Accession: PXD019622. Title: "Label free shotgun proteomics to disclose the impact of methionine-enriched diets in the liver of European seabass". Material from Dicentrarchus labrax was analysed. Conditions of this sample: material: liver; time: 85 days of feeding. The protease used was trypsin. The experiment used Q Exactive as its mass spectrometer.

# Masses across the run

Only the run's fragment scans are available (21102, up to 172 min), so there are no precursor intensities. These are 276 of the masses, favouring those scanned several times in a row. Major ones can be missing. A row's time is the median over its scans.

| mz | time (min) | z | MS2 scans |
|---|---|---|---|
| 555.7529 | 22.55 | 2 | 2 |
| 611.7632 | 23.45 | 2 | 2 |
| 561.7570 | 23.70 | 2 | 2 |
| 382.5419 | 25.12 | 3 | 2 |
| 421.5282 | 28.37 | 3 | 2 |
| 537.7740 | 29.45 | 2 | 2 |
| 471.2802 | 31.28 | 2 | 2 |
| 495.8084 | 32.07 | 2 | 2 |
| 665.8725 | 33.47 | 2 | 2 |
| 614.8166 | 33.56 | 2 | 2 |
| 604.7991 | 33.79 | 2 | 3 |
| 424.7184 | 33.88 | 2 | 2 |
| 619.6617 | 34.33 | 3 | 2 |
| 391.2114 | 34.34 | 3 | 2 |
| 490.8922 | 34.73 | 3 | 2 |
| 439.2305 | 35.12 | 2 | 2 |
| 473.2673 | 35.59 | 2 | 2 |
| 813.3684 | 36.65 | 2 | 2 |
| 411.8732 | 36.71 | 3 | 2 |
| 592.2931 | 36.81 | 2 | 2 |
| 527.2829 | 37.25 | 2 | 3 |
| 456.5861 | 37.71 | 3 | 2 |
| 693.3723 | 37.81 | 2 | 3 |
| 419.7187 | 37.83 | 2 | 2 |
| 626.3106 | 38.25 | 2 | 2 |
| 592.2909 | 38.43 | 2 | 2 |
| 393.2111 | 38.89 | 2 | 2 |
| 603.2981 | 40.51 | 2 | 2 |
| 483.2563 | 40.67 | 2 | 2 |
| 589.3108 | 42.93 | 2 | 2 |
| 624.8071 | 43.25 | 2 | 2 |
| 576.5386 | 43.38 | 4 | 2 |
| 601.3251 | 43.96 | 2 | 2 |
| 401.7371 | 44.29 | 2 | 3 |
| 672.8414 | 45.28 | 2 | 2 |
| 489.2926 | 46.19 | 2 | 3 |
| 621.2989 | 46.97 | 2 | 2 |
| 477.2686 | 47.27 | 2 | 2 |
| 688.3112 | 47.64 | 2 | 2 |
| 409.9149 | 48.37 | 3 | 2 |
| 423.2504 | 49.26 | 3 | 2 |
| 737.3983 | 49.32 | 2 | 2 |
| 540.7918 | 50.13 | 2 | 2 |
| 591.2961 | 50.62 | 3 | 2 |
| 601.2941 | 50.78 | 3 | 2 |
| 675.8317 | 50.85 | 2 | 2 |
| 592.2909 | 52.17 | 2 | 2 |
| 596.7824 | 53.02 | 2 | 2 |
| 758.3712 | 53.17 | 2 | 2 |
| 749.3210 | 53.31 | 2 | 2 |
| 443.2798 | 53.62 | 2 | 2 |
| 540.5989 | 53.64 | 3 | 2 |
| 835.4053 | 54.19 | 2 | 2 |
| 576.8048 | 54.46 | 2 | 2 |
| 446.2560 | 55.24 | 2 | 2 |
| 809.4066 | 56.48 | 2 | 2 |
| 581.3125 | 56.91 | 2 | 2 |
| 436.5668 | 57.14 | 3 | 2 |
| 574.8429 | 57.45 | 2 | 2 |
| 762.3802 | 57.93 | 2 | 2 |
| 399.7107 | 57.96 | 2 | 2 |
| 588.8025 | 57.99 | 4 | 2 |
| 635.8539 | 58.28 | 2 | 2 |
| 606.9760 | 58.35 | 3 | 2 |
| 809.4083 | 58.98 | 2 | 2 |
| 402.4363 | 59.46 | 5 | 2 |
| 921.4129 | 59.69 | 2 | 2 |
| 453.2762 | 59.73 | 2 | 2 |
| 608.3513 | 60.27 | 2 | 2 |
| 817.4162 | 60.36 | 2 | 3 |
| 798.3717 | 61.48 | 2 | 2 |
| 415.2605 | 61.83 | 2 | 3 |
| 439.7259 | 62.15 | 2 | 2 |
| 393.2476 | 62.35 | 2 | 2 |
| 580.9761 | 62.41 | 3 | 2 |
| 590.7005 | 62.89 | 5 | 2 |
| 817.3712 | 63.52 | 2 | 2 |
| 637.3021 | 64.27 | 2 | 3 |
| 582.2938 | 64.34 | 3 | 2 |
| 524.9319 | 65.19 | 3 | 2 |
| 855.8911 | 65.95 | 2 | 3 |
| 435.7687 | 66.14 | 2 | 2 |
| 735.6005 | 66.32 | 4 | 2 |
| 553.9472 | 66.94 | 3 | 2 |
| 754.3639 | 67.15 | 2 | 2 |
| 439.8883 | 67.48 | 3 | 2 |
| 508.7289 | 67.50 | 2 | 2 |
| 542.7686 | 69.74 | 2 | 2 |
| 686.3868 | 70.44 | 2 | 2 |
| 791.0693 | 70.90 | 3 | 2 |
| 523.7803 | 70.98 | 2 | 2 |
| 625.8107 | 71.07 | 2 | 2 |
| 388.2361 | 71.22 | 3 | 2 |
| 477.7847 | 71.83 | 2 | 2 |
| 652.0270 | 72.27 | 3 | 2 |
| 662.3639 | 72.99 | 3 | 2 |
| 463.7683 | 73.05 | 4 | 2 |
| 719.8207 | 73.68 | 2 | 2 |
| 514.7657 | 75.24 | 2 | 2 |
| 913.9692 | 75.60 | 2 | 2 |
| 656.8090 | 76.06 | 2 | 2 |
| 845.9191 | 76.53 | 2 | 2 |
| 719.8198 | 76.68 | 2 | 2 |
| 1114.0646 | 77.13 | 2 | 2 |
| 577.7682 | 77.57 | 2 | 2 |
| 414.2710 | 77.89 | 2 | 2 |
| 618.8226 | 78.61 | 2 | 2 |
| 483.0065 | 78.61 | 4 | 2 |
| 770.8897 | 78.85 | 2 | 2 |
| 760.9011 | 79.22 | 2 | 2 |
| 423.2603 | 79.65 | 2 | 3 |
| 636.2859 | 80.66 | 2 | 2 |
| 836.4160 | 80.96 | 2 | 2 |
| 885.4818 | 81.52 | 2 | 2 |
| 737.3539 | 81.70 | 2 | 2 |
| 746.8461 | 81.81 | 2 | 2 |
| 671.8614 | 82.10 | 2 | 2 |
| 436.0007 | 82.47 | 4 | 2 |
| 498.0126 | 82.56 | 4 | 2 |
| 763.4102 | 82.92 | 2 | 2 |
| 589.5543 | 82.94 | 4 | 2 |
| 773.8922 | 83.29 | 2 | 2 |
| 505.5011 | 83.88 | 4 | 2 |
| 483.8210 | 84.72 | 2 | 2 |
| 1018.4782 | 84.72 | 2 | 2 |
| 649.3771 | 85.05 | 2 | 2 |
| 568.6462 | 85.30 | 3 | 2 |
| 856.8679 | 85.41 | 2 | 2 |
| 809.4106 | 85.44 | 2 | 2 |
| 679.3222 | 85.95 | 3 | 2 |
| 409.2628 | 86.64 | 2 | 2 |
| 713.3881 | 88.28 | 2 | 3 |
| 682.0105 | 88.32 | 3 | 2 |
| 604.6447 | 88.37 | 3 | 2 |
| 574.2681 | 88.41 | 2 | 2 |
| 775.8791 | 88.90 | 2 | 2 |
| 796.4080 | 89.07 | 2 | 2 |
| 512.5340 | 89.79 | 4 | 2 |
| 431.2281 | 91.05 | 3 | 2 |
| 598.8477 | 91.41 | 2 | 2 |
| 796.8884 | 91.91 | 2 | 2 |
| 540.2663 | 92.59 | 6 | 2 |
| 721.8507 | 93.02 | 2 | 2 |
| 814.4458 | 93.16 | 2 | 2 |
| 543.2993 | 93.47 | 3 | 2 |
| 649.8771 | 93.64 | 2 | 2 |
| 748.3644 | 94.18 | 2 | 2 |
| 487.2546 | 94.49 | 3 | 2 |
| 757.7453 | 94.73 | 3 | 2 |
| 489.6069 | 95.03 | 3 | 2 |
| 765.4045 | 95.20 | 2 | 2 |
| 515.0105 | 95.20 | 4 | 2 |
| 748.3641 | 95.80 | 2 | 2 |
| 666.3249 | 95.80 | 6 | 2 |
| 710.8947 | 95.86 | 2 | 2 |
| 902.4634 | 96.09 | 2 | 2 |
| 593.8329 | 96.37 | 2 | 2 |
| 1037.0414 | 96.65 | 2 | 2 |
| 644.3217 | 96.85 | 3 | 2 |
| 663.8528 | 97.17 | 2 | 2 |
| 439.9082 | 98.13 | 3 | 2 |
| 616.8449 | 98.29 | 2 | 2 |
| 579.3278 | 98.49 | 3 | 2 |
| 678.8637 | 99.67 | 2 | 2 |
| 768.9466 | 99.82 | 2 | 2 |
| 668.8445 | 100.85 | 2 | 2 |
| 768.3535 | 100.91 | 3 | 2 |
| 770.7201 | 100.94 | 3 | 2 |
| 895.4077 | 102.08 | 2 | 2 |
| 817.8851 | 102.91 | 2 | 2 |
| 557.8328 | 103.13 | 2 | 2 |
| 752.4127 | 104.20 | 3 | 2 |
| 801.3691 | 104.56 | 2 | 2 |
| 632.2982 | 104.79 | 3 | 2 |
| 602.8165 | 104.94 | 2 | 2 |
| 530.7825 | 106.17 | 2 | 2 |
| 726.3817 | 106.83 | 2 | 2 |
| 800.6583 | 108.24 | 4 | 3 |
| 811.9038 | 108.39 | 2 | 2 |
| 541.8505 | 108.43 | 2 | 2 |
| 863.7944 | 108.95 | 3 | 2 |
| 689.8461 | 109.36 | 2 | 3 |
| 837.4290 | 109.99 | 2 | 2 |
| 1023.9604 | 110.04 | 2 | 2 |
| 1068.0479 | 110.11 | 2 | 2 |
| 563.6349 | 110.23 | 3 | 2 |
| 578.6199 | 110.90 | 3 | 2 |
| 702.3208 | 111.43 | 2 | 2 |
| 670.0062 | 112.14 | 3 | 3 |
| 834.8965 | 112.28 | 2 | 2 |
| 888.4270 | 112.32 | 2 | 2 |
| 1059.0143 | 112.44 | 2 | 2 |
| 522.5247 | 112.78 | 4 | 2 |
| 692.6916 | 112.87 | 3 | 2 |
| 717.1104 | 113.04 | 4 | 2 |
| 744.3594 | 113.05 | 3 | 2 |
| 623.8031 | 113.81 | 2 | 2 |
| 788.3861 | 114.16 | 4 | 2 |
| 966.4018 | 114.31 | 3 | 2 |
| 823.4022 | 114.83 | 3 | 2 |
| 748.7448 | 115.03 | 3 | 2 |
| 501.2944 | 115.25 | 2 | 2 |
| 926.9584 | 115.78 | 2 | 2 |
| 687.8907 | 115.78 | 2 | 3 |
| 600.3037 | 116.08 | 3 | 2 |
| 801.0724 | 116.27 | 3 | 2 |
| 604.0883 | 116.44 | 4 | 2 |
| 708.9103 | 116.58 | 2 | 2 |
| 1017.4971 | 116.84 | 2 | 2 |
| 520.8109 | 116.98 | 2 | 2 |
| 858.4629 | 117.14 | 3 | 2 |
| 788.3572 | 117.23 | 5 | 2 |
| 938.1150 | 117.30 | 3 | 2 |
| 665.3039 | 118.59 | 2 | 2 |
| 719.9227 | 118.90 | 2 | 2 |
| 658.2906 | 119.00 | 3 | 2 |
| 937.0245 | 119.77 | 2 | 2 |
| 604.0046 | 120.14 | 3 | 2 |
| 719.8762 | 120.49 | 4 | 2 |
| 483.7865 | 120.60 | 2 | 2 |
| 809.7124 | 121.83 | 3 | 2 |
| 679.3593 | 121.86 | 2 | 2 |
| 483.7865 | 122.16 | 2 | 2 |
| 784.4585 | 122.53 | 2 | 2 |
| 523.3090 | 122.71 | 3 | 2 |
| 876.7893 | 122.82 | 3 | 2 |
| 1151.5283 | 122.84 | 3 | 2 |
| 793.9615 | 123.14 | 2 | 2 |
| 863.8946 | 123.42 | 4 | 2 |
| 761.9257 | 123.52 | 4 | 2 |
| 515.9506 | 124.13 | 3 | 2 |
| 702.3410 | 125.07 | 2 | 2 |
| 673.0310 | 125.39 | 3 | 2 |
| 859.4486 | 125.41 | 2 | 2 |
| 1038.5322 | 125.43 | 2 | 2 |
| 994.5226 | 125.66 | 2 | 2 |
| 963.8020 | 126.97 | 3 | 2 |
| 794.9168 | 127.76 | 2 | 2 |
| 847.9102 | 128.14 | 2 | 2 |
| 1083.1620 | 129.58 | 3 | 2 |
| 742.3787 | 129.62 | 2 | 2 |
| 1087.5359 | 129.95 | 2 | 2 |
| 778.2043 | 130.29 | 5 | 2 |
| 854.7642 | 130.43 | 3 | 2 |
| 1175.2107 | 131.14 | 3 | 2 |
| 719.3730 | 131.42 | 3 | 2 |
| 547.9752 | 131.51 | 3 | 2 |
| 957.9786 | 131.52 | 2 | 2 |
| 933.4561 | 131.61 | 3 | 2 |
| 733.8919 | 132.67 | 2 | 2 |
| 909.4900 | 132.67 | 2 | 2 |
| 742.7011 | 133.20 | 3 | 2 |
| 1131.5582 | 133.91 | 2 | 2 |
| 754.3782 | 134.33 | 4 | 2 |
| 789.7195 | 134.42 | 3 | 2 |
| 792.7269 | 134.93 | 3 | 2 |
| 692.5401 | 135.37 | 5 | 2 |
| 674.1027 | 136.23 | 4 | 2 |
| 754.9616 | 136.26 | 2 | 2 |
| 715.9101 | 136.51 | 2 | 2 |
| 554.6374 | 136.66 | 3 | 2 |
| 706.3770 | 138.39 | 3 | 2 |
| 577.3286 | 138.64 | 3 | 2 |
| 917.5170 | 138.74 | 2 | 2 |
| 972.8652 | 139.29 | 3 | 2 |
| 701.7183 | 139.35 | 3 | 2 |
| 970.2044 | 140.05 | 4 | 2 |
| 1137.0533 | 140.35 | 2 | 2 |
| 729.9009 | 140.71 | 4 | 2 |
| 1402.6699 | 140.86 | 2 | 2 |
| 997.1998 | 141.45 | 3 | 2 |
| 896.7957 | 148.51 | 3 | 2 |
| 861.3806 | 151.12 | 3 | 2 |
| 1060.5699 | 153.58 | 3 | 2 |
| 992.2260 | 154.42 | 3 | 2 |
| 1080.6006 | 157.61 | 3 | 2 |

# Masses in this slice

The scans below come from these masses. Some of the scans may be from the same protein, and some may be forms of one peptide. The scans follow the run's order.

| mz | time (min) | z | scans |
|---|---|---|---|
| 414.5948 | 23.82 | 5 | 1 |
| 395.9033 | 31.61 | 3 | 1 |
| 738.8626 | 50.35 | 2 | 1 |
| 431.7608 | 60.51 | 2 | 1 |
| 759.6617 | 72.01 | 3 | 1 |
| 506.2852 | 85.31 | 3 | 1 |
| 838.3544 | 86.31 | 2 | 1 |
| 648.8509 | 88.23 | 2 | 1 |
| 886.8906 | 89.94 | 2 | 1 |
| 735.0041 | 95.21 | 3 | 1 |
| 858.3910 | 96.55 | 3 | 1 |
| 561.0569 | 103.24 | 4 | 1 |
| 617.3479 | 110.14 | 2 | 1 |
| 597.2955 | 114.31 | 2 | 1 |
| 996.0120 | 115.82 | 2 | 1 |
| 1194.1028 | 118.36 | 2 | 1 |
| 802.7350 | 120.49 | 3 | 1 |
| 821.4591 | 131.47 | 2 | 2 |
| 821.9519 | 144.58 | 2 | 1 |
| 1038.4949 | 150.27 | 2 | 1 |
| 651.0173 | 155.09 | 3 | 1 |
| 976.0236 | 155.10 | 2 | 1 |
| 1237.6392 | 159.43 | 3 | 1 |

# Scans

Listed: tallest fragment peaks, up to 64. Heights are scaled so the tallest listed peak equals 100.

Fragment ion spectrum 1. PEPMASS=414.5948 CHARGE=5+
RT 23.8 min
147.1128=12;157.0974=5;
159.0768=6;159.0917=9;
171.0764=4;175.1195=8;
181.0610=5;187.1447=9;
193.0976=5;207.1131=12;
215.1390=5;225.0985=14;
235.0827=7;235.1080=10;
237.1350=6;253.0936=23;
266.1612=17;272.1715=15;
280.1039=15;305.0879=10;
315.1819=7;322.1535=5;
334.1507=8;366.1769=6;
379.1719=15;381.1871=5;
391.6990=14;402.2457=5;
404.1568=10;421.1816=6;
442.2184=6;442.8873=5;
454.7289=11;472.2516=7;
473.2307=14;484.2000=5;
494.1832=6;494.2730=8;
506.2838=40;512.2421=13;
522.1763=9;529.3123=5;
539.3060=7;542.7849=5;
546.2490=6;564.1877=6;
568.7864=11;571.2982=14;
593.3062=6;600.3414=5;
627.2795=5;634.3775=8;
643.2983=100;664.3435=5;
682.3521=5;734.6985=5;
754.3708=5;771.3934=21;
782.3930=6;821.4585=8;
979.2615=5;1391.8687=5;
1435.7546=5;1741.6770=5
Marked peaks: y1 = 175.1195 | y2 = 272.1715 | y4 = 546.2490 | y5 = 643.2983 | y5 2+ = 322.1535 | y6 = 771.3934 | y7 2+ = 454.7289 | y8 2+ = 512.2421 | y9 2+ = 568.7864 | y11 3+ = 442.2184 | y6-NH3 = 754.3708 | b4-NH3 = 421.1816 | LDH internal = 366.1769 | DHK internal = 381.1871 | SHVC[Carbamidomethyl] internal = 484.2000 | LDHK internal = 494.2730
Possible sequences:
- NSHVC[Carbamidomethyl]FSTLDHKPC[Carbamidomethyl]NPR - 99%
Protein: Protein phosphatase 1B (ppm1ba, A0A8P4KRQ5)

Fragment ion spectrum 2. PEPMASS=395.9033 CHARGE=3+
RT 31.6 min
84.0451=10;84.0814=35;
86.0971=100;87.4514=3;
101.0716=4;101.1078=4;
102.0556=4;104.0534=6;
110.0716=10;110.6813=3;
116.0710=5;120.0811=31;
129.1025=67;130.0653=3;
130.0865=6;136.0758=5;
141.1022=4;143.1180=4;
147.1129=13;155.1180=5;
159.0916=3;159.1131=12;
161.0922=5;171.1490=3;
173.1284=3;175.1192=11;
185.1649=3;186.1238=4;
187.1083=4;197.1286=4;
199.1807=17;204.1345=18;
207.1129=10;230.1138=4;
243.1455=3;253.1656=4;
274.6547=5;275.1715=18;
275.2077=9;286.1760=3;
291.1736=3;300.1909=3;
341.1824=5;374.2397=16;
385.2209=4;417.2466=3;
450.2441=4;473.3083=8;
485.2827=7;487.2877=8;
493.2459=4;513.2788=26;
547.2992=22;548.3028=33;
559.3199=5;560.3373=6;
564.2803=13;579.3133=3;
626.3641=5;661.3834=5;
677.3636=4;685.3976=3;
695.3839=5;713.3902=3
Marked peaks: y1 = 147.1129 | y2 = 204.1345 | y3 = 275.1715 | y4 = 374.2397 | y5 = 473.3083 | y6 = 560.3373 | b3 = 385.2209 | b4 = 513.2788 | b5 = 626.3641 | b6 = 713.3902 | y1-H2O = 129.1025 | y1-NH3 = 130.0865 | y2-H2O = 186.1238 | y2-NH3 = 187.1083 | y9-NH3 2+ = 450.2441 | b2-NH3 = 253.1656 | b6-H2O = 695.3839 | a4 = 485.2827 | a6 = 685.3976 | SVV internal = 286.1760 | LSV internal = 300.1909 | Imm-Q-NH3 = 84.0451 | Imm-K-NH3 = 84.0814 | Imm-L/I = 86.0971 | Imm-Q = 101.0716 | Imm-K = 101.1078
Possible sequences:
- IRDQLSVVAGK - 99%
Protein: COMM domain-containing protein (commd9, A0A8P4K4G7)

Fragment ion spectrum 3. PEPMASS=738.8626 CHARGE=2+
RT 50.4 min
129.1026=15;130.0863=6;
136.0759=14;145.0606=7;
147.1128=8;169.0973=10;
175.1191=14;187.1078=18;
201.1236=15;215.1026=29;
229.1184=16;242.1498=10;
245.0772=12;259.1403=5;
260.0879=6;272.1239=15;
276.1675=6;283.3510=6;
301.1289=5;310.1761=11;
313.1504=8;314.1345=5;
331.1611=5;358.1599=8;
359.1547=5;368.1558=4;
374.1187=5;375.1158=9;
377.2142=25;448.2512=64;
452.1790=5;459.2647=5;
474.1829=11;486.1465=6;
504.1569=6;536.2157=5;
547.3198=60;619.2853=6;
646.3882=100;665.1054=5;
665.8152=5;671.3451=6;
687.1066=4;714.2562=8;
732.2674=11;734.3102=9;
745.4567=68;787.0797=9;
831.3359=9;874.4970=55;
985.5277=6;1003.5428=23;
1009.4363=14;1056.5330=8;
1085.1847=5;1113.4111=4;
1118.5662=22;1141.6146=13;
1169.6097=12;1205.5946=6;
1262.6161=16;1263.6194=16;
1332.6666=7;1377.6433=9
Marked peaks: y1 = 175.1191 | y2 = 276.1675 | y3 = 377.2142 | y4 = 448.2512 | y5 = 547.3198 | y6 = 646.3882 | y7 = 745.4567 | y8 = 874.4970 | y9 = 1003.5428 | y10 = 1118.5662 | y11 = 1205.5946 | y12 = 1262.6161 | y13 = 1377.6433 | b2 = 215.1026 | b3 = 272.1239 | b4 = 359.1547 | b5 = 474.1829 | b7 = 732.2674 | b8 = 831.3359 | y2-NH3 = 259.1403 | y9-H2O = 985.5277 | b7-H2O = 714.2562 | a2 = 187.1078 | a4 = 331.1611 | GS internal = 145.0606 | EV-CO internal = 201.1236 | EV internal = 229.1184 | DE internal = 245.0772 | DGS internal = 260.0879 | EEV internal = 358.1599 | DEE internal = 374.1187 | DGSD internal = 375.1158 | y12 13C = 1263.6194
Possible sequences:
- VDGSDEEVVVATTR - 99%
Protein: Valine--tRNA ligase (A0A8P4G0H1)

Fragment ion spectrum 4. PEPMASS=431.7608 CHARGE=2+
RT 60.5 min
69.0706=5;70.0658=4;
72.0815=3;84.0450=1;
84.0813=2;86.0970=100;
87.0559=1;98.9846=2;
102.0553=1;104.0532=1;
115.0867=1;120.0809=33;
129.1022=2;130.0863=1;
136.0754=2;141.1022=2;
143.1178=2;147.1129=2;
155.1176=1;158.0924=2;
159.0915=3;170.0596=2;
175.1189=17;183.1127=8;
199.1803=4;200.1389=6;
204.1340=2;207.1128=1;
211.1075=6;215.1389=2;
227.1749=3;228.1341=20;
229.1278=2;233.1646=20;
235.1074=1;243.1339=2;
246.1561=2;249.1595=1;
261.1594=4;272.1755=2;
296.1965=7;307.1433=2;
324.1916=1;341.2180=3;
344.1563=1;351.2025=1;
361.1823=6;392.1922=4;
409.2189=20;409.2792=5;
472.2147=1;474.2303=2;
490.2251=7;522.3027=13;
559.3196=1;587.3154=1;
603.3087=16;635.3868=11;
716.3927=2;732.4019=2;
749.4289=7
Marked peaks: y1 = 175.1189 | y2 = 246.1561 | y3 = 409.2189 | y4 = 522.3027 | y5 = 635.3868 | y6 = 749.4289 | b2 = 228.1341 | b3 = 341.2180 | y1-NH3 = 158.0924 | y2-NH3 = 229.1278 | y3-NH3 = 392.1922 | y6-NH3 = 732.4019 | b2-NH3 = 211.1075 | b3-NH3 = 324.1916 | a2 = 200.1389 | LI-CO internal = 199.1803 | YA-CO internal = 207.1128 | LI internal = 227.1749 | YA internal = 235.1074 | Imm-L/I = 86.0970 | Imm-N = 87.0559 | Imm-Y = 136.0754
Possible sequences:
- INLIYAR - 99%
Protein: Delta(3,5)-Delta(2,4)-dienoyl-CoA isomerase, mitochondrial (ech1, A0A8C4DRS6)

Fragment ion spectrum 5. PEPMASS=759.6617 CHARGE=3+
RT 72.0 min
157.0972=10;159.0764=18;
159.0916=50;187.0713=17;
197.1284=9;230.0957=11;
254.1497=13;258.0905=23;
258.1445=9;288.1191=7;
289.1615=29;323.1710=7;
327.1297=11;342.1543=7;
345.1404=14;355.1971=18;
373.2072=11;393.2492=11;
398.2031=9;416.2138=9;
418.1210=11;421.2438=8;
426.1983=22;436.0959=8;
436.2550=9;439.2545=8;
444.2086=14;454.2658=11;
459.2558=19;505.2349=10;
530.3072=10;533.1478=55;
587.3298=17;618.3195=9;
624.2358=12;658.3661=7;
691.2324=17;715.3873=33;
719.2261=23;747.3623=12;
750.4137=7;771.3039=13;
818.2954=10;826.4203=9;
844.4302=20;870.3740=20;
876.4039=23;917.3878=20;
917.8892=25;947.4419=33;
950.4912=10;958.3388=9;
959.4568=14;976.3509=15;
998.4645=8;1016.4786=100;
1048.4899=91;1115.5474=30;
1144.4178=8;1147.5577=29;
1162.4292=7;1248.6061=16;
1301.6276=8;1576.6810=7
Marked peaks: none made
Possible sequences: unidentified

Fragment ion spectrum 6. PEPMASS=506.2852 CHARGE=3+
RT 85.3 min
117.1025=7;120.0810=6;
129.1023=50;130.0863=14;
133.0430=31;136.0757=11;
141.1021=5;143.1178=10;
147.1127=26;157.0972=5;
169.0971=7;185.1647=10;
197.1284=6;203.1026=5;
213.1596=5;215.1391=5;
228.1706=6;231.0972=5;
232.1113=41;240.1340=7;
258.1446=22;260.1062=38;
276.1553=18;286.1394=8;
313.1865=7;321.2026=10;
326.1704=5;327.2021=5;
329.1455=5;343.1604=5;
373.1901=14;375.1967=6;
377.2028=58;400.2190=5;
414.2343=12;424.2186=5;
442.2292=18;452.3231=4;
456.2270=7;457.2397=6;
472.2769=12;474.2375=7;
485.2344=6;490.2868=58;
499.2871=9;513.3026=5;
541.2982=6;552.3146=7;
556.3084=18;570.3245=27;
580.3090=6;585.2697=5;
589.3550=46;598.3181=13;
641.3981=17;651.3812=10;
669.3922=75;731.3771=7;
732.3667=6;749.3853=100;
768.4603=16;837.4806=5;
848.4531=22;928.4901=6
Marked peaks: y1 = 147.1127 | y2 = 276.1553 | y3 = 377.2028 | y4 = 490.2868 | y5 = 589.3550 | y6 = 749.3853 | y6 2+ = 375.1967 | y7 = 848.4531 | b2 = 228.1706 | b5 = 499.2871 | b6 = 556.3084 | b7 = 669.3922 | b8 = 768.4603 | b9 = 928.4901 | y1-H2O = 129.1023 | y1-NH3 = 130.0863 | y2-H2O = 258.1446 | y4-H2O = 472.2769 | y6-H2O = 731.3771 | b7-H2O = 651.3812 | a7 = 641.3981 | GV internal = 157.0972 | LV-CO internal = 185.1647 | LT-H2O internal = 197.1284 | TE-CO internal = 203.1026 | LV internal = 213.1596 | LT internal = 215.1391 | TE internal = 231.0972 | VC[Carbamidomethyl]-CO internal = 232.1113 | VC[Carbamidomethyl] internal = 260.1062 | DGL internal = 286.1394 | GVDG internal = 329.1455 | LVC[Carbamidomethyl] internal = 373.1901 | KGVD internal = 400.2190 | C[Carbamidomethyl]VLT internal = 474.2375 | Imm-C(cam) = 133.0430
Possible sequences:
- VKGVDGLVC[Carbamidomethyl]VLTEK - 99%
Protein: Glyoxylate reductase/hydroxypyruvate reductase (grhprb, A0A8C4IWT2)

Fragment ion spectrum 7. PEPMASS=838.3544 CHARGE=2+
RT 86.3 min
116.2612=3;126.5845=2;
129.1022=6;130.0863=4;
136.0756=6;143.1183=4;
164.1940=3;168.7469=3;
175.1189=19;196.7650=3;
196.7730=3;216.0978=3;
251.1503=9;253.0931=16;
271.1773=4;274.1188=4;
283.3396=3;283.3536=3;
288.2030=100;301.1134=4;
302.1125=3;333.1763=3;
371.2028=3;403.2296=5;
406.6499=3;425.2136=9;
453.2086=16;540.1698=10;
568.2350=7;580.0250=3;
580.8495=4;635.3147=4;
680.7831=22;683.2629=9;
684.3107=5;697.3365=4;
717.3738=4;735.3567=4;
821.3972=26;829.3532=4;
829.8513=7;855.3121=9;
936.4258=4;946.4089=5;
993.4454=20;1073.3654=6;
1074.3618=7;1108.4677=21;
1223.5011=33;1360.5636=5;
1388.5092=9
Marked peaks: y1 = 175.1189 | y2 = 288.2030 | y3 = 403.2296 | y5 = 635.3147 | y6 = 821.3972 | y7 = 936.4258 | y8 = 993.4454 | y9 = 1108.4677 | y10 = 1223.5011 | y11 = 1360.5636 | y11 2+ = 680.7831 | b4 = 453.2086 | b5 = 568.2350 | b6 = 683.2629 | b8 = 855.3121 | b12 = 1388.5092 | y2-NH3 = 271.1773 | a4 = 425.2136 | p-H2O 2+ = 829.3532 | LH internal = 251.1503 | HD internal = 253.0931 | DW-CO internal = 274.1188 | DW internal = 302.1125 | p-H2O 2+ 13C = 829.8513
Possible sequences:
- DSLHDDGDWTMDIR - 99%
Protein: Profilin (LOC127364445, A0A8P4GBD8)

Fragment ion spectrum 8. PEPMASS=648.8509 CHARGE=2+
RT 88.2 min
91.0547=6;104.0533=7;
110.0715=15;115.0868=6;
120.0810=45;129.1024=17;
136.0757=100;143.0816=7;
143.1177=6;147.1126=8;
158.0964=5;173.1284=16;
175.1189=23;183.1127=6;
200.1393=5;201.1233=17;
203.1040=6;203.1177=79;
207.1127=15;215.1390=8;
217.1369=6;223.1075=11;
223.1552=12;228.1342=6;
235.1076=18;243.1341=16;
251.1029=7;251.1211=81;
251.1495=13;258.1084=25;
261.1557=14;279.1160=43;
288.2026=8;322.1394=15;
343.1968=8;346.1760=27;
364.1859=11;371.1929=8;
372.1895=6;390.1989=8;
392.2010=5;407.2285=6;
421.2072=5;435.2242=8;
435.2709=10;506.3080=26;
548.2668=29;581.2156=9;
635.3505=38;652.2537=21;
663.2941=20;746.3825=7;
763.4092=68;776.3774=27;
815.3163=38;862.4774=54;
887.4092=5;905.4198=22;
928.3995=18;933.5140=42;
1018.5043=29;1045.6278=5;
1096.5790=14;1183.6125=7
Marked peaks: y1 = 175.1189 | y2 = 288.2026 | y3 = 435.2709 | y4 = 506.3080 | y5 = 635.3505 | y6 = 763.4092 | y7 = 862.4774 | y8 = 933.5140 | y9 = 1096.5790 | y10 = 1183.6125 | b2 = 201.1233 | b3 = 364.1859 | b4 = 435.2242 | y6-NH3 = 746.3825 | b2-H2O = 183.1127 | b3-H2O = 346.1760 | a2 = 173.1284 | a4 = 407.2285 | VQ-CO internal = 200.1393 | YA-CO internal = 207.1127 | SY-CO internal = 223.1075 | VQ internal = 228.1342 | YA internal = 235.1076 | SY internal = 251.1029 | QE internal = 258.1084 | SYA internal = 322.1394 | SYAV internal = 421.2072 | Imm-F = 120.0810 | Imm-Y = 136.0757
Possible sequences:
- LSYAVQEAFIR - 99%
Protein: Valine--tRNA ligase (A0A8P4G0H1)
Likely co-fragmented peptide: FMLELDGTENK (2+, m/z 648.81): y1 = 147.1126 | y2 = 261.1557 | b2 = 279.1160 | y3 = 390.1989 | b3 = 392.2010 | y5 = 548.2668 | y6 = 663.2941 | y7 = 776.3774 | y8 = 905.4198 | y9 = 1018.5043

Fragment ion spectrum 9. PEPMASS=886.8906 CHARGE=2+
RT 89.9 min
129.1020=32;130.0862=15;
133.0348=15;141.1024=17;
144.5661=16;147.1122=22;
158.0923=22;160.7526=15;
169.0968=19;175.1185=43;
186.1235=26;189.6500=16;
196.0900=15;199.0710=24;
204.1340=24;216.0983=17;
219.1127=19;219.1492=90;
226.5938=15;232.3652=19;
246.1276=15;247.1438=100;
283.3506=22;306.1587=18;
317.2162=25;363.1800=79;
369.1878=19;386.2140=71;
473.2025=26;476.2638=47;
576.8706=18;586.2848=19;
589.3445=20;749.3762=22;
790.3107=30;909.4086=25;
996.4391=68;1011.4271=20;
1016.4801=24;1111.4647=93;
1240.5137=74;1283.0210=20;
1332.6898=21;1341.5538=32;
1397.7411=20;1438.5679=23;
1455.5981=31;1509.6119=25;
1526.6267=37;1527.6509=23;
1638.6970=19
Marked peaks: y1 = 175.1185 | y2 = 306.1587 | y3 = 363.1800 | y4 = 476.2638 | y5 = 589.3445 | y6 = 749.3762 | y7 = 909.4086 | y8 = 996.4391 | y9 = 1111.4647 | y10 = 1240.5137 | y11 = 1341.5538 | y12 = 1455.5981 | y13 = 1526.6267 | b2 = 247.1438 | y1-NH3 = 158.0923 | y12-NH3 = 1438.5679 | y13-NH3 = 1509.6119 | a2 = 219.1492 | NT internal = 216.0983 | FA internal = 219.1127
Possible sequences:
- VFANTEDSC[Carbamidomethyl]C[Carbamidomethyl]LLGMR - 99%
Protein: ATP-dependent 6-phosphofructokinase (A0A8C4GVZ2)

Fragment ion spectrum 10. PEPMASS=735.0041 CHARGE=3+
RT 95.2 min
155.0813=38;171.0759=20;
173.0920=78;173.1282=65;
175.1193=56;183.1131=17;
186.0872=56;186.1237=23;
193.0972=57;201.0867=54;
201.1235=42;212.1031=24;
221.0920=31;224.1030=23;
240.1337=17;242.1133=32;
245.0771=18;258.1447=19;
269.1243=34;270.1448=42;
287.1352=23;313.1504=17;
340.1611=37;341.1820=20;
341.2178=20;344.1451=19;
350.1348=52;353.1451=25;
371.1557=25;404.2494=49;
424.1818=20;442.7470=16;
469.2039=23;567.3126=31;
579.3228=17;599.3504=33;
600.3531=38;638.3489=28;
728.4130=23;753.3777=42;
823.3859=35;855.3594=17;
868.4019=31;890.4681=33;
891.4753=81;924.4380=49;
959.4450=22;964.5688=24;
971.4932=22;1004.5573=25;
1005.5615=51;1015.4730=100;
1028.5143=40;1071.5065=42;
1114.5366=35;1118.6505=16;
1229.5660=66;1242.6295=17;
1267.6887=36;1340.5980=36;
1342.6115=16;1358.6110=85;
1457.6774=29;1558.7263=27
Marked peaks: y3 = 404.2494 | y4 = 567.3126 | y5 = 638.3489 | y6 = 753.3777 | y7 = 868.4019 | y8 = 1015.4730 | y9 = 1114.5366 | y10 = 1229.5660 | y11 = 1358.6110 | y12 = 1457.6774 | y13 = 1558.7263 | y14 2+ = 823.3859 | b3 = 186.0872 | b4 = 287.1352 | y2-H2O = 258.1447 | y11-H2O = 1340.5980 | b4-H2O = 269.1243 | b5-H2O = 340.1611 | b6-H2O = 469.2039 | VED internal = 344.1451 | DAY internal = 350.1348
Possible sequences:
- GGATAEASTVEDVFDDAYKEK - 99%
Protein: stearoyl-CoA 9-desaturase (scd, E6ZCD1)

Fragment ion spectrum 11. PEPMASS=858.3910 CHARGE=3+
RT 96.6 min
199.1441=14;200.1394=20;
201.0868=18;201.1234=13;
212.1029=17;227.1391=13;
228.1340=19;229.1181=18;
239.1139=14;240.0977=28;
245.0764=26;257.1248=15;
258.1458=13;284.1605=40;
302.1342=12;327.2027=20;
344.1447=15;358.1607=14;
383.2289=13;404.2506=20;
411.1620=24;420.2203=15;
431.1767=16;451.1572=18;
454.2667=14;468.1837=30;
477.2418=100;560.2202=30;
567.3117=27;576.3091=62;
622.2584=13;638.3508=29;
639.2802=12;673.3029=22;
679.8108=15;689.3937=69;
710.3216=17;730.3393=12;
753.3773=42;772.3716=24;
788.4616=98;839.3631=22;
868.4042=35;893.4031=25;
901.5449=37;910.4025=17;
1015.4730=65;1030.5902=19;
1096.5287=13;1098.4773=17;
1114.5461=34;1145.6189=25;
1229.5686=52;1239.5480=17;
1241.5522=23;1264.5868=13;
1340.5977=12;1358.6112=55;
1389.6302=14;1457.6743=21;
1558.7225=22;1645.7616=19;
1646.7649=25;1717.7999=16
Relative to scan 10, this peptide measures about 370.16 Da heavier. Shared peaks include scan 10's y5, y6, y7, y8, y9, y10, y11 and y12.
Marked peaks: y3 = 404.2506 | y4 = 567.3117 | y4 2+ = 284.1605 | y5 = 638.3508 | y6 = 753.3773 | y7 = 868.4042 | y8 = 1015.4730 | y9 = 1114.5461 | y10 = 1229.5686 | y11 = 1358.6112 | y11 2+ = 679.8108 | y12 = 1457.6743 | y14 = 1645.7616 | b2 = 257.1248 | y2-H2O = 258.1458 | y9-H2O = 1096.5287 | y11-H2O = 1340.5977 | b2-H2O = 239.1139 | b2-NH3 = 240.0977 | b4-NH3 = 411.1620 | b5-NH3 = 468.1837 | b7-H2O = 639.2802 | b8-H2O = 710.3216 | b9-H2O = 839.3631 | b10-H2O = 910.4025 | b12-H2O = 1098.4773 | AE internal = 201.0868 | TV internal = 201.1234 | VE internal = 229.1181 | ED internal = 245.0764 | TAE internal = 302.1342 | VED internal = 344.1447 | y14 13C = 1646.7649
Possible sequences:
- QQNGGATAEASTVEDVFDDAYKEK - 99%
Protein: stearoyl-CoA 9-desaturase (scd, E6ZCD1)

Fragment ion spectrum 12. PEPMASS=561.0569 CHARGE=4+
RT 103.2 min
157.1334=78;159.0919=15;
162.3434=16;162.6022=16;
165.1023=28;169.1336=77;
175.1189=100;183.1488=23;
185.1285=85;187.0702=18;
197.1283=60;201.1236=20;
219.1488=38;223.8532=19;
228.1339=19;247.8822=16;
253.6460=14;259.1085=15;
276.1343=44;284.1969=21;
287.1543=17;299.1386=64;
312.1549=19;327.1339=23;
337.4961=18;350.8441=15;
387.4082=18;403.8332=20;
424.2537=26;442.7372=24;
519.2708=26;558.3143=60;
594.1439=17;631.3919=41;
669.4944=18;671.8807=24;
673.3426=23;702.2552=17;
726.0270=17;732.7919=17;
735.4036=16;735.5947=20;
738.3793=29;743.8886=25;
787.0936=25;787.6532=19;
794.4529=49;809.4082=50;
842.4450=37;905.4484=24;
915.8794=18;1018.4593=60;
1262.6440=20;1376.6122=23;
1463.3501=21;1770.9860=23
Marked peaks: y1 = 175.1189 | y4 = 558.3143 | y5 = 673.3426 | y8 = 1018.4593 | y12 2+ = 743.8886 | b2 = 185.1285 | b3 = 284.1969 | b15 2+ = 842.4450 | a2 = 157.1334 | QPVV internal = 424.2537
Possible sequences:
- ALVFQPVVQLKDETDFVHR - 90%
Protein: ATP-dependent 6-phosphofructokinase (A0A8C4GVZ2)

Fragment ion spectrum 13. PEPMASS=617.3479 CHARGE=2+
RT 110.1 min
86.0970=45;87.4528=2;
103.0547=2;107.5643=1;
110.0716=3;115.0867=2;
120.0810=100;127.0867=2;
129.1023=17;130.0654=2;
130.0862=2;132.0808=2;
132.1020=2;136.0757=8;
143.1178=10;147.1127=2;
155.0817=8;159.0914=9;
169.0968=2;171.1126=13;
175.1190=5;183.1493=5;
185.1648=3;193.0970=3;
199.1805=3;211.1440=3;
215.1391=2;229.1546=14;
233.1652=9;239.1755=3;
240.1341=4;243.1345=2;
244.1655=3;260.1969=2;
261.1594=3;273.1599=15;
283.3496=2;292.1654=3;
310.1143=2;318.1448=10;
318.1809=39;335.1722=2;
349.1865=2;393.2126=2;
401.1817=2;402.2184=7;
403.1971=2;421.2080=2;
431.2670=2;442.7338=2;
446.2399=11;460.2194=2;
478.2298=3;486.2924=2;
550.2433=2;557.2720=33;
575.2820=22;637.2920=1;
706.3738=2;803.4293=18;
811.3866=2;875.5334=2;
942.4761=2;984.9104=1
Marked peaks: none made
Possible sequences: no confident match

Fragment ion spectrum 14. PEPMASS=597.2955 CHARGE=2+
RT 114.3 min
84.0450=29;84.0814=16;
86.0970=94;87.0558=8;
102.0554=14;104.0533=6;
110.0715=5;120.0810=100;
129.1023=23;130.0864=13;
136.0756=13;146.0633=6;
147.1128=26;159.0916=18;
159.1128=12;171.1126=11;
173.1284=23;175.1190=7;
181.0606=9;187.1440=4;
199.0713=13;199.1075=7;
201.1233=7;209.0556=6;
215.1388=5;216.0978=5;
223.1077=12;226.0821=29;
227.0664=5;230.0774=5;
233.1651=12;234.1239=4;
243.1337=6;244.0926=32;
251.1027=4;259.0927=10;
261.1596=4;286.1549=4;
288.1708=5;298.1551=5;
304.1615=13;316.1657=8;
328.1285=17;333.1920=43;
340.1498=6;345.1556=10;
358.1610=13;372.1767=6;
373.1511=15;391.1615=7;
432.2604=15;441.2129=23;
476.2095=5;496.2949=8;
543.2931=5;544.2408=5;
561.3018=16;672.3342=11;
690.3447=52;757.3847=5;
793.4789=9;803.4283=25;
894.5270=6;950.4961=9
Marked peaks: y1 = 147.1128 | y2 = 333.1920 | y3 = 432.2604 | y4 = 561.3018 | y5 = 690.3447 | y6 = 803.4283 | y7 = 950.4961 | b2 = 244.0926 | b3 = 391.1615 | y1-H2O = 129.1023 | y1-NH3 = 130.0864 | y2-NH3 = 316.1657 | y4-H2O = 543.2931 | y5-H2O = 672.3342 | b2-H2O = 226.0821 | b2-NH3 = 227.0664 | b3-H2O = 373.1511 | a1 = 102.0554 | a2 = 216.0978 | IE-CO internal = 215.1388 | FI-CO internal = 233.1651 | IE internal = 243.1337 | EE internal = 259.0927 | FI internal = 261.1596 | VW internal = 286.1549 | EEV-H2O internal = 340.1498 | EEV internal = 358.1610 | IEE internal = 372.1767 | EEVW internal = 544.2408 | Imm-E-H2O = 84.0450 | Imm-K-NH3 = 84.0814 | Imm-L/I = 86.0970 | Imm-N = 87.0558 | Imm-F = 120.0810 | Imm-W = 159.0916
Possible sequences:
- ENFIEEVWK - 99%
Protein: Valine--tRNA ligase (A0A8P4G0H1)

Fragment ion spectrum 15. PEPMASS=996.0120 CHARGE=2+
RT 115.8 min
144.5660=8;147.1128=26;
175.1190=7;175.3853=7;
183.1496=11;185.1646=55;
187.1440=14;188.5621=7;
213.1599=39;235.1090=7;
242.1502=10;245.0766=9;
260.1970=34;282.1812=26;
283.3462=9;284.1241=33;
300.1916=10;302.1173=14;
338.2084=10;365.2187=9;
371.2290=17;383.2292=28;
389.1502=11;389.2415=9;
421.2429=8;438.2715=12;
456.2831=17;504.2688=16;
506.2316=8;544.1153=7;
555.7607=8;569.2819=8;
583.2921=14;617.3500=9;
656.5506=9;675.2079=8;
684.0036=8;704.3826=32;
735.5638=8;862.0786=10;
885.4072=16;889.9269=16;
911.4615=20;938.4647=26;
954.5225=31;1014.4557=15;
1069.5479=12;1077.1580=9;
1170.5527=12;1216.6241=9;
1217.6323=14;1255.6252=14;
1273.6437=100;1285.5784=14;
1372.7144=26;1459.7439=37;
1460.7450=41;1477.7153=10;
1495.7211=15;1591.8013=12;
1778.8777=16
Marked peaks: y1 = 147.1128 | y2 = 260.1970 | y3 = 389.2415 | y4 = 504.2688 | y5 = 617.3500 | y6 = 704.3826 | y8 = 954.5225 | y9 = 1069.5479 | y10 = 1216.6241 | y11 = 1273.6437 | y12 = 1372.7144 | y13 = 1459.7439 | y16 = 1778.8777 | y16 2+ = 889.9269 | b2 = 213.1599 | b3 = 300.1916 | y3-H2O = 371.2290 | y11-H2O = 1255.6252 | b3-H2O = 282.1812 | b4-H2O = 383.2292 | a2 = 185.1646 | DE internal = 245.0766 | y10 13C = 1217.6323 | y13 13C = 1460.7450
Possible sequences:
- VLSTMSVGFDHLSLDELK - 99%
Protein: Glyoxylate reductase/hydroxypyruvate reductase (grhprb, A0A8C4IWT2)

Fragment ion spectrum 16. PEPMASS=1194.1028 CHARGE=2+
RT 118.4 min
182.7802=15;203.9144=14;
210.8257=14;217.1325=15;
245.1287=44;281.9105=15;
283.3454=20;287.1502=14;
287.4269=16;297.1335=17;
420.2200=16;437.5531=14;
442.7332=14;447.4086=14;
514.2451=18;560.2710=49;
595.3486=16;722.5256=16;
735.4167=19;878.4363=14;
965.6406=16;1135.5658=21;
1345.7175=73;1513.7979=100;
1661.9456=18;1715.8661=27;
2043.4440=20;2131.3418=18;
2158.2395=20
Marked peaks: y4 = 420.2200 | y11 = 1135.5658 | y13 = 1345.7175 | y15 = 1513.7979 | y17 = 1715.8661 | b2-H2O = 297.1335 | a2 = 287.1502 | PFISD internal = 560.2710
Possible sequences:
- QWPFISDPAPINTTQTAVSSAR - 60%
Protein: Syntaxin binding protein 2 (stxbp2, A0A8C4H1K8), if the peptide is right

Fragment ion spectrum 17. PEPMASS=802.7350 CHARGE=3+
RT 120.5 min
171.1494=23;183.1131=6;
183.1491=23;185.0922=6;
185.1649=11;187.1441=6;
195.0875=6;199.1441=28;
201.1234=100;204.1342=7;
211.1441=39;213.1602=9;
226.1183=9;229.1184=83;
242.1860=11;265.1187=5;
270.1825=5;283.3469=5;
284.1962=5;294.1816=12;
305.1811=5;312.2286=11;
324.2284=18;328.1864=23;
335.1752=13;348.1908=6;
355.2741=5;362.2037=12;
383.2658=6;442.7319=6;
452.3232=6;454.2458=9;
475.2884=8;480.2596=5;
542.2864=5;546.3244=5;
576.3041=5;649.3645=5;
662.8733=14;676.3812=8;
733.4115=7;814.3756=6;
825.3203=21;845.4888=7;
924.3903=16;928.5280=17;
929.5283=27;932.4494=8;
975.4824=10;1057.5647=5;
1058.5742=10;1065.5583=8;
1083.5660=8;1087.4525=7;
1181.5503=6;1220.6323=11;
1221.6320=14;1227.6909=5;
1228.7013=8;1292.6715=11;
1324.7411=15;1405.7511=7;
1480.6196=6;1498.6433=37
Marked peaks: y2 = 204.1342 | y3 = 335.1752 | y7 = 825.3203 | y8 = 924.3903 | y9 = 1087.4525 | y12 = 1498.6433 | y16 2+ = 975.4824 | b2 = 229.1184 | b3 = 328.1864 | a2 = 201.1234 | PLL internal = 324.2284 | PLLK internal = 452.3232
Possible sequences:
- DIVEPLLKPQWYVNC[Carbamidomethyl]TDMGK - 90%
Protein: Valine--tRNA ligase (A0A8P4G0H1)

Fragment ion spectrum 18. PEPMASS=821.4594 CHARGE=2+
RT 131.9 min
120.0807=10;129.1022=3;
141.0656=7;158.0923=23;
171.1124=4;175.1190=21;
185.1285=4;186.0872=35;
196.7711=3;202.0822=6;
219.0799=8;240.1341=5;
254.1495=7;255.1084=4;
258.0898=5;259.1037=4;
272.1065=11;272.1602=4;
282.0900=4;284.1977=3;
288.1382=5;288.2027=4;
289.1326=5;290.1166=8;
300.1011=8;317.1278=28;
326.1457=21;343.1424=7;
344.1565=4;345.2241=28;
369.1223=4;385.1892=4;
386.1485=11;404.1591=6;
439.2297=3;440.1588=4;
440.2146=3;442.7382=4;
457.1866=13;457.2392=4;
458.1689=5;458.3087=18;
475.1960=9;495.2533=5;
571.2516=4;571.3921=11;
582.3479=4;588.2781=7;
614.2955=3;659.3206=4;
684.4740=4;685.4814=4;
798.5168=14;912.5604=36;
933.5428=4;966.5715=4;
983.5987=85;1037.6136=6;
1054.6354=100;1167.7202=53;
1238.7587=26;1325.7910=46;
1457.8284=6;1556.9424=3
Marked peaks: y1 = 175.1190 | y2 = 288.2027 | y3 = 345.2241 | y4 = 458.3087 | y5 = 571.3921 | y6 = 684.4740 | y7 = 798.5168 | y8 = 912.5604 | y9 = 983.5987 | y10 = 1054.6354 | y11 = 1167.7202 | y12 = 1238.7587 | y13 = 1325.7910 | b2 = 186.0872 | b3 = 317.1278 | b4 = 404.1591 | b5 = 475.1960 | b6 = 588.2781 | b7 = 659.3206 | y9-NH3 = 966.5715 | y10-NH3 = 1037.6136 | b3-NH3 = 300.1011 | b4-H2O = 386.1485 | b5-H2O = 457.1866 | b5-NH3 = 458.1689 | b6-NH3 = 571.2516 | a2 = 158.0923 | a3 = 289.1326 | LG internal = 171.1124 | AL internal = 185.1285 | MS internal = 219.0799 | SAL-H2O internal = 254.1495 | AMS-H2O internal = 272.1065 | SAL internal = 272.1602 | LLG internal = 284.1977 | AMS internal = 290.1166
Possible sequences:
- NAMSALAANNLLLGLR - 99%
Protein: Glyoxylate reductase/hydroxypyruvate reductase (grhprb, A0A8C4IWT2)

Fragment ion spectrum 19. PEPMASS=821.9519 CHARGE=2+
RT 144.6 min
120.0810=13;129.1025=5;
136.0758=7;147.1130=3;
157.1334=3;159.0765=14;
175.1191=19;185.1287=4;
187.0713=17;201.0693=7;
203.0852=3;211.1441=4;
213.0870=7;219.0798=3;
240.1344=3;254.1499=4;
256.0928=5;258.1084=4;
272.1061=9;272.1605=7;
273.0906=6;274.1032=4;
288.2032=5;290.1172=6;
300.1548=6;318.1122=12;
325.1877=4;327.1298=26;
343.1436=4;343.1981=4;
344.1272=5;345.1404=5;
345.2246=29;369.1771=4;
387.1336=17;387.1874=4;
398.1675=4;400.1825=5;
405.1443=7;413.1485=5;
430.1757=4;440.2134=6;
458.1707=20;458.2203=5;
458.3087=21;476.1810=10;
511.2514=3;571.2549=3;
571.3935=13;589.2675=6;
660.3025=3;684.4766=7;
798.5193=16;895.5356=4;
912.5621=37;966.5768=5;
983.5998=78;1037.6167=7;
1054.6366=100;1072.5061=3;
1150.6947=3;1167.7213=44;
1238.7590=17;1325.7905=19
Against scan 18, the neutral mass is about 0.99 Da heavier. Shared peaks include scan 18's y6, y7, y8, y9, y10, y11, y12 and y13. Moved by the same mass: scan 18's b2 to 187.0713, b3 to 318.1122, b4 to 405.1443, b5 to 476.1810, b6 to 589.2675.
Marked peaks: y1 = 175.1191 | y2 = 288.2032 | y3 = 345.2246 | y4 = 458.3087 | y5 = 571.3935 | y6 = 684.4766 | y7 = 798.5193 | y8 = 912.5621 | y9 = 983.5998 | y10 = 1054.6366 | y11 = 1167.7213 | y12 = 1238.7590 | y13 = 1325.7905 | b2 = 187.0713 | b3 = 318.1122 | b4 = 405.1443 | b5 = 476.1810 | b6 = 589.2675 | b7 = 660.3025 | b11 = 1072.5061 | y8-NH3 = 895.5356 | y9-NH3 = 966.5768 | y10-NH3 = 1037.6167 | y11-NH3 = 1150.6947 | b4-H2O = 387.1336 | b5-H2O = 458.1707 | b6-H2O = 571.2549 | a2 = 159.0765 | a3 = 290.1172 | AL-CO internal = 157.1334 | AL internal = 185.1287 | MS-H2O internal = 201.0693 | AM internal = 203.0852 | MS internal = 219.0798 | SAL-H2O internal = 254.1499 | SAL internal = 272.1605 | SALA internal = 343.1981
Possible sequences:
- N[Deamidated]AMSALAANNLLLGLR - 99%
Protein: Glyoxylate reductase/hydroxypyruvate reductase (grhprb, A0A8C4IWT2)

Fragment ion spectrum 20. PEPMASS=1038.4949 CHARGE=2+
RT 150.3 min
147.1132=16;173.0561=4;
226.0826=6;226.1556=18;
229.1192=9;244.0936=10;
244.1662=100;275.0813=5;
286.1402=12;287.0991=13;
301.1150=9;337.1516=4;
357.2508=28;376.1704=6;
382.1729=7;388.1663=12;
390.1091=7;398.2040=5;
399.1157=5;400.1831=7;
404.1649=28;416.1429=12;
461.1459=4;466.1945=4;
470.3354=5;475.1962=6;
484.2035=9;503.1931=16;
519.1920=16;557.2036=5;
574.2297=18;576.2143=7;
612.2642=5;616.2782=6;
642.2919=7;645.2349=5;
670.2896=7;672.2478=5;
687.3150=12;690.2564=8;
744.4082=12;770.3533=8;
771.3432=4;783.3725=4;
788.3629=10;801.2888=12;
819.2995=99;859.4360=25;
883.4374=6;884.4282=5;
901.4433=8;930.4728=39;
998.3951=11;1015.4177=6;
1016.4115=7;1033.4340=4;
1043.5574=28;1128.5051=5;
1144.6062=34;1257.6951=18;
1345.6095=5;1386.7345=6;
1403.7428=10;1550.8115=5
Marked peaks: y1 = 147.1132 | y2 = 244.1662 | y3 = 357.2508 | y4 = 470.3354 | y6 = 744.4082 | y7 = 859.4360 | y8 = 930.4728 | y9 = 1043.5574 | y10 = 1144.6062 | y11 = 1257.6951 | y12 = 1386.7345 | b3 = 404.1649 | b4 = 519.1920 | b5 = 576.2143 | b6 = 690.2564 | b7 = 819.2995 | b9 = 1033.4340 | y2-H2O = 226.1556 | b6-H2O = 672.2478 | b7-H2O = 801.2888 | b9-H2O = 1015.4177 | b9-NH3 = 1016.4115 | b10-H2O = 1128.5051 | a3 = 376.1704 | DG internal = 173.0561 | NE-H2O internal = 226.0826 | LD internal = 229.1192 | NE internal = 244.0936 | C[Carbamidomethyl]N internal = 275.0813 | LDG internal = 286.1402 | DGN internal = 287.0991 | GNE internal = 301.1150 | C[Carbamidomethyl]NL internal = 388.1663 | DC[Carbamidomethyl]N internal = 390.1091 | LDGN internal = 400.1831 | DGNE internal = 416.1429 | ADC[Carbamidomethyl]N internal = 461.1459 | DC[Carbamidomethyl]NL internal = 503.1931
Possible sequences:
- C[Pyro-carbamidomethyl]FLDGNELTLADC[Carbamidomethyl]NLLPK - 70%
Protein: Chloride intracellular channel protein (clic5b, A0A8P4KMX3), if the peptide is right

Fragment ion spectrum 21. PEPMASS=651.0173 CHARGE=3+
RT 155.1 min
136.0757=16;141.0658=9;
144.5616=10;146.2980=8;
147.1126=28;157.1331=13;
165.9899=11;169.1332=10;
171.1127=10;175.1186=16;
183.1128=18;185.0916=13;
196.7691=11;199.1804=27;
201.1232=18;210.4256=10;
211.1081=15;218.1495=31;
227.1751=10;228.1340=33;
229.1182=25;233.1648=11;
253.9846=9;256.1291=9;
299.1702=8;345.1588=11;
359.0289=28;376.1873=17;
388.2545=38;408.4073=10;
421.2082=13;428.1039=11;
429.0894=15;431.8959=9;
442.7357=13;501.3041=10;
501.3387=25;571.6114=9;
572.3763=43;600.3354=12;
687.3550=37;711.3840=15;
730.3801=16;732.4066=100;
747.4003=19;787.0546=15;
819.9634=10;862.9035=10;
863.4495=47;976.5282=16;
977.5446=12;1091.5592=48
Marked peaks: y1 = 147.1126 | y2 = 218.1495 | y4 = 388.2545 | y5 = 501.3387 | y6 = 572.3763 | y7 = 732.4066 | y8 = 863.4495 | y9 = 976.5282 | y10 = 1091.5592 | b2 = 228.1340 | b6 = 600.3354 | b7 = 747.4003 | y2-NH3 = 201.1232 | b2-NH3 = 211.1081 | b7-NH3 = 730.3801 | LG internal = 171.1127 | ID internal = 229.1182 | C[Carbamidomethyl]AL internal = 345.1588 | FID internal = 376.1873 | TTAF internal = 421.2082
Possible sequences:
- LNVTTAFIDLMC[Carbamidomethyl]ALGLAK - 99%
Protein: stearoyl-CoA 9-desaturase (scd, E6ZCD1)

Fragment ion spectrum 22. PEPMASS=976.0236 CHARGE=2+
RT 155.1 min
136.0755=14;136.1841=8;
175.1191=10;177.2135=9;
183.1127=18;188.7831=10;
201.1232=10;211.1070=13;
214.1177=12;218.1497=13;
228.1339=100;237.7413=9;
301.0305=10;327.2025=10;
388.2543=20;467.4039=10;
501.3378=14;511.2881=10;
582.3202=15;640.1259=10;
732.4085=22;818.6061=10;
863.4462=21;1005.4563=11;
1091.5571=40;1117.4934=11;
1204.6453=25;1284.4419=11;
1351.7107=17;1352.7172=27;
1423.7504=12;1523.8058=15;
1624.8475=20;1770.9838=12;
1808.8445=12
The same neutral mass as scan 21, in a different charge state and at about the same time. Recurring here: scan 21's b2, y2, y4, y5, y7, y8 and y10.
Marked peaks: y2 = 218.1497 | y4 = 388.2543 | y5 = 501.3378 | y7 = 732.4085 | y8 = 863.4462 | y10 = 1091.5571 | y11 = 1204.6453 | y12 = 1351.7107 | y14 = 1523.8058 | y15 = 1624.8475 | b2 = 228.1339 | b3 = 327.2025 | y2-NH3 = 201.1232 | b2-NH3 = 211.1070 | b5-H2O = 511.2881 | b6-H2O = 582.3202 | NV internal = 214.1177 | y12 13C = 1352.7172
Possible sequences:
- LNVTTAFIDLMC[Carbamidomethyl]ALGLAK - 99%
Protein: stearoyl-CoA 9-desaturase (scd, E6ZCD1)

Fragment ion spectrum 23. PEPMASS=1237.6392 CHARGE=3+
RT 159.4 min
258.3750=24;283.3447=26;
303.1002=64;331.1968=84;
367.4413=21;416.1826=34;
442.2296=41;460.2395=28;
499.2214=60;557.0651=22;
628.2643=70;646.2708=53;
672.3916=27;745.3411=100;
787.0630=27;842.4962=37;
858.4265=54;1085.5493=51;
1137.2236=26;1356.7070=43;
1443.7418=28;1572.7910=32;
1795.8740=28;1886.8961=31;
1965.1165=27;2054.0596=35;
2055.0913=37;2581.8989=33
Marked peaks: y3 = 331.1968 | y4 = 460.2395 | y6 = 672.3916 | y8 = 842.4962 | y12 = 1356.7070 | y13 = 1443.7418 | y14 = 1572.7910 | y19 = 2054.0596 | b2 = 303.1002 | b3 = 416.1826 | b5 = 646.2708 | b6 = 745.3411 | b7 = 858.4265 | b9 = 1085.5493 | y4-H2O = 442.2296 | b4-H2O = 499.2214 | b5-H2O = 628.2643
Possible sequences:
- [Acetyl]-MELTEVLQVMEQLAPLSLAESWDNVGLLVEPSK - 90%
Protein: NIF3-like protein 1 (nif3l1, A0A8C4DXX1)

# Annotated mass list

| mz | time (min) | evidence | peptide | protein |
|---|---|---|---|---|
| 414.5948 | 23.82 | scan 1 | NSHVC[Carbamidomethyl]FSTLDHKPC[Carbamidomethyl]NPR | ppm1ba |
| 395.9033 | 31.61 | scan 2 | IRDQLSVVAGK | commd9 |
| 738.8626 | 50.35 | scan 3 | VDGSDEEVVVATTR | Valine--tRNA ligase (A0A8P4G0H1) |
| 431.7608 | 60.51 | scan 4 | INLIYAR | ech1 |
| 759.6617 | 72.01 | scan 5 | no label | - |
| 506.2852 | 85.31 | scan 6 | VKGVDGLVC[Carbamidomethyl]VLTEK | grhprb |
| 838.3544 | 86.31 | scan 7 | DSLHDDGDWTMDIR | Profilin (A0A8P4GBD8) |
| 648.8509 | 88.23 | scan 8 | LSYAVQEAFIR | Valine--tRNA ligase (A0A8P4G0H1) |
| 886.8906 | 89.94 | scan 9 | VFANTEDSC[Carbamidomethyl]C[Carbamidomethyl]LLGMR | ATP-dependent 6-phosphofructokinase (A0A8C4GVZ2) |
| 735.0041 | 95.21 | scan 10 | GGATAEASTVEDVFDDAYKEK | scd |
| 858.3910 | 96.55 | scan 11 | QQNGGATAEASTVEDVFDDAYKEK | scd |
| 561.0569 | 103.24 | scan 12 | ALVFQPVVQLKDETDFVHR | ATP-dependent 6-phosphofructokinase (A0A8C4GVZ2) |
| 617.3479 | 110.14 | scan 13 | no label | - |
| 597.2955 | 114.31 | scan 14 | ENFIEEVWK | Valine--tRNA ligase (A0A8P4G0H1) |
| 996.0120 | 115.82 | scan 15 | VLSTMSVGFDHLSLDELK | grhprb |
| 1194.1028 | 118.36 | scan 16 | QWPFISDPAPINTTQTAVSSAR (uncertain) | stxbp2, if the peptide is right |
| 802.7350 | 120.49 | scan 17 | DIVEPLLKPQWYVNC[Carbamidomethyl]TDMGK | Valine--tRNA ligase (A0A8P4G0H1) |
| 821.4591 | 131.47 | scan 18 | NAMSALAANNLLLGLR | grhprb |
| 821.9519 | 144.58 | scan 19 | N[Deamidated]AMSALAANNLLLGLR | grhprb |
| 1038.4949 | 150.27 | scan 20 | C[Pyro-carbamidomethyl]FLDGNELTLADC[Carbamidomethyl]NLLPK (uncertain) | clic5b, if the peptide is right |
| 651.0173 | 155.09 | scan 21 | LNVTTAFIDLMC[Carbamidomethyl]ALGLAK | scd |
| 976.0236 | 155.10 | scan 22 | LNVTTAFIDLMC[Carbamidomethyl]ALGLAK | scd |
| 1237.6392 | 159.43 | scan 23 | [Acetyl]-MELTEVLQVMEQLAPLSLAESWDNVGLLVEPSK | nif3l1 |

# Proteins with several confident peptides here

- Scans 3, 8, 14 and 17: 4 peptides of Valine--tRNA ligase (A0A8P4G0H1). These scans cover residues 402-410, 443-453, 514-527 and 660-679 of its 1262 residues.
- Scans 6, 15, 18 and 19: 3 peptides of Glyoxylate reductase/hydroxypyruvate reductase (grhprb, A0A8C4IWT2). These scans cover residues 80-93, 108-125 and 334-349 of its 359 residues.
- Scans 9 and 12: 2 peptides of ATP-dependent 6-phosphofructokinase (A0A8C4GVZ2). These scans cover residues 789-803 and 806-824 of its 873 residues.
- Scans 10, 11, 21 and 22: 3 peptides of stearoyl-CoA 9-desaturase (scd, E6ZCD1). These scans cover residues 14-37 and 292-309 of its 334 residues.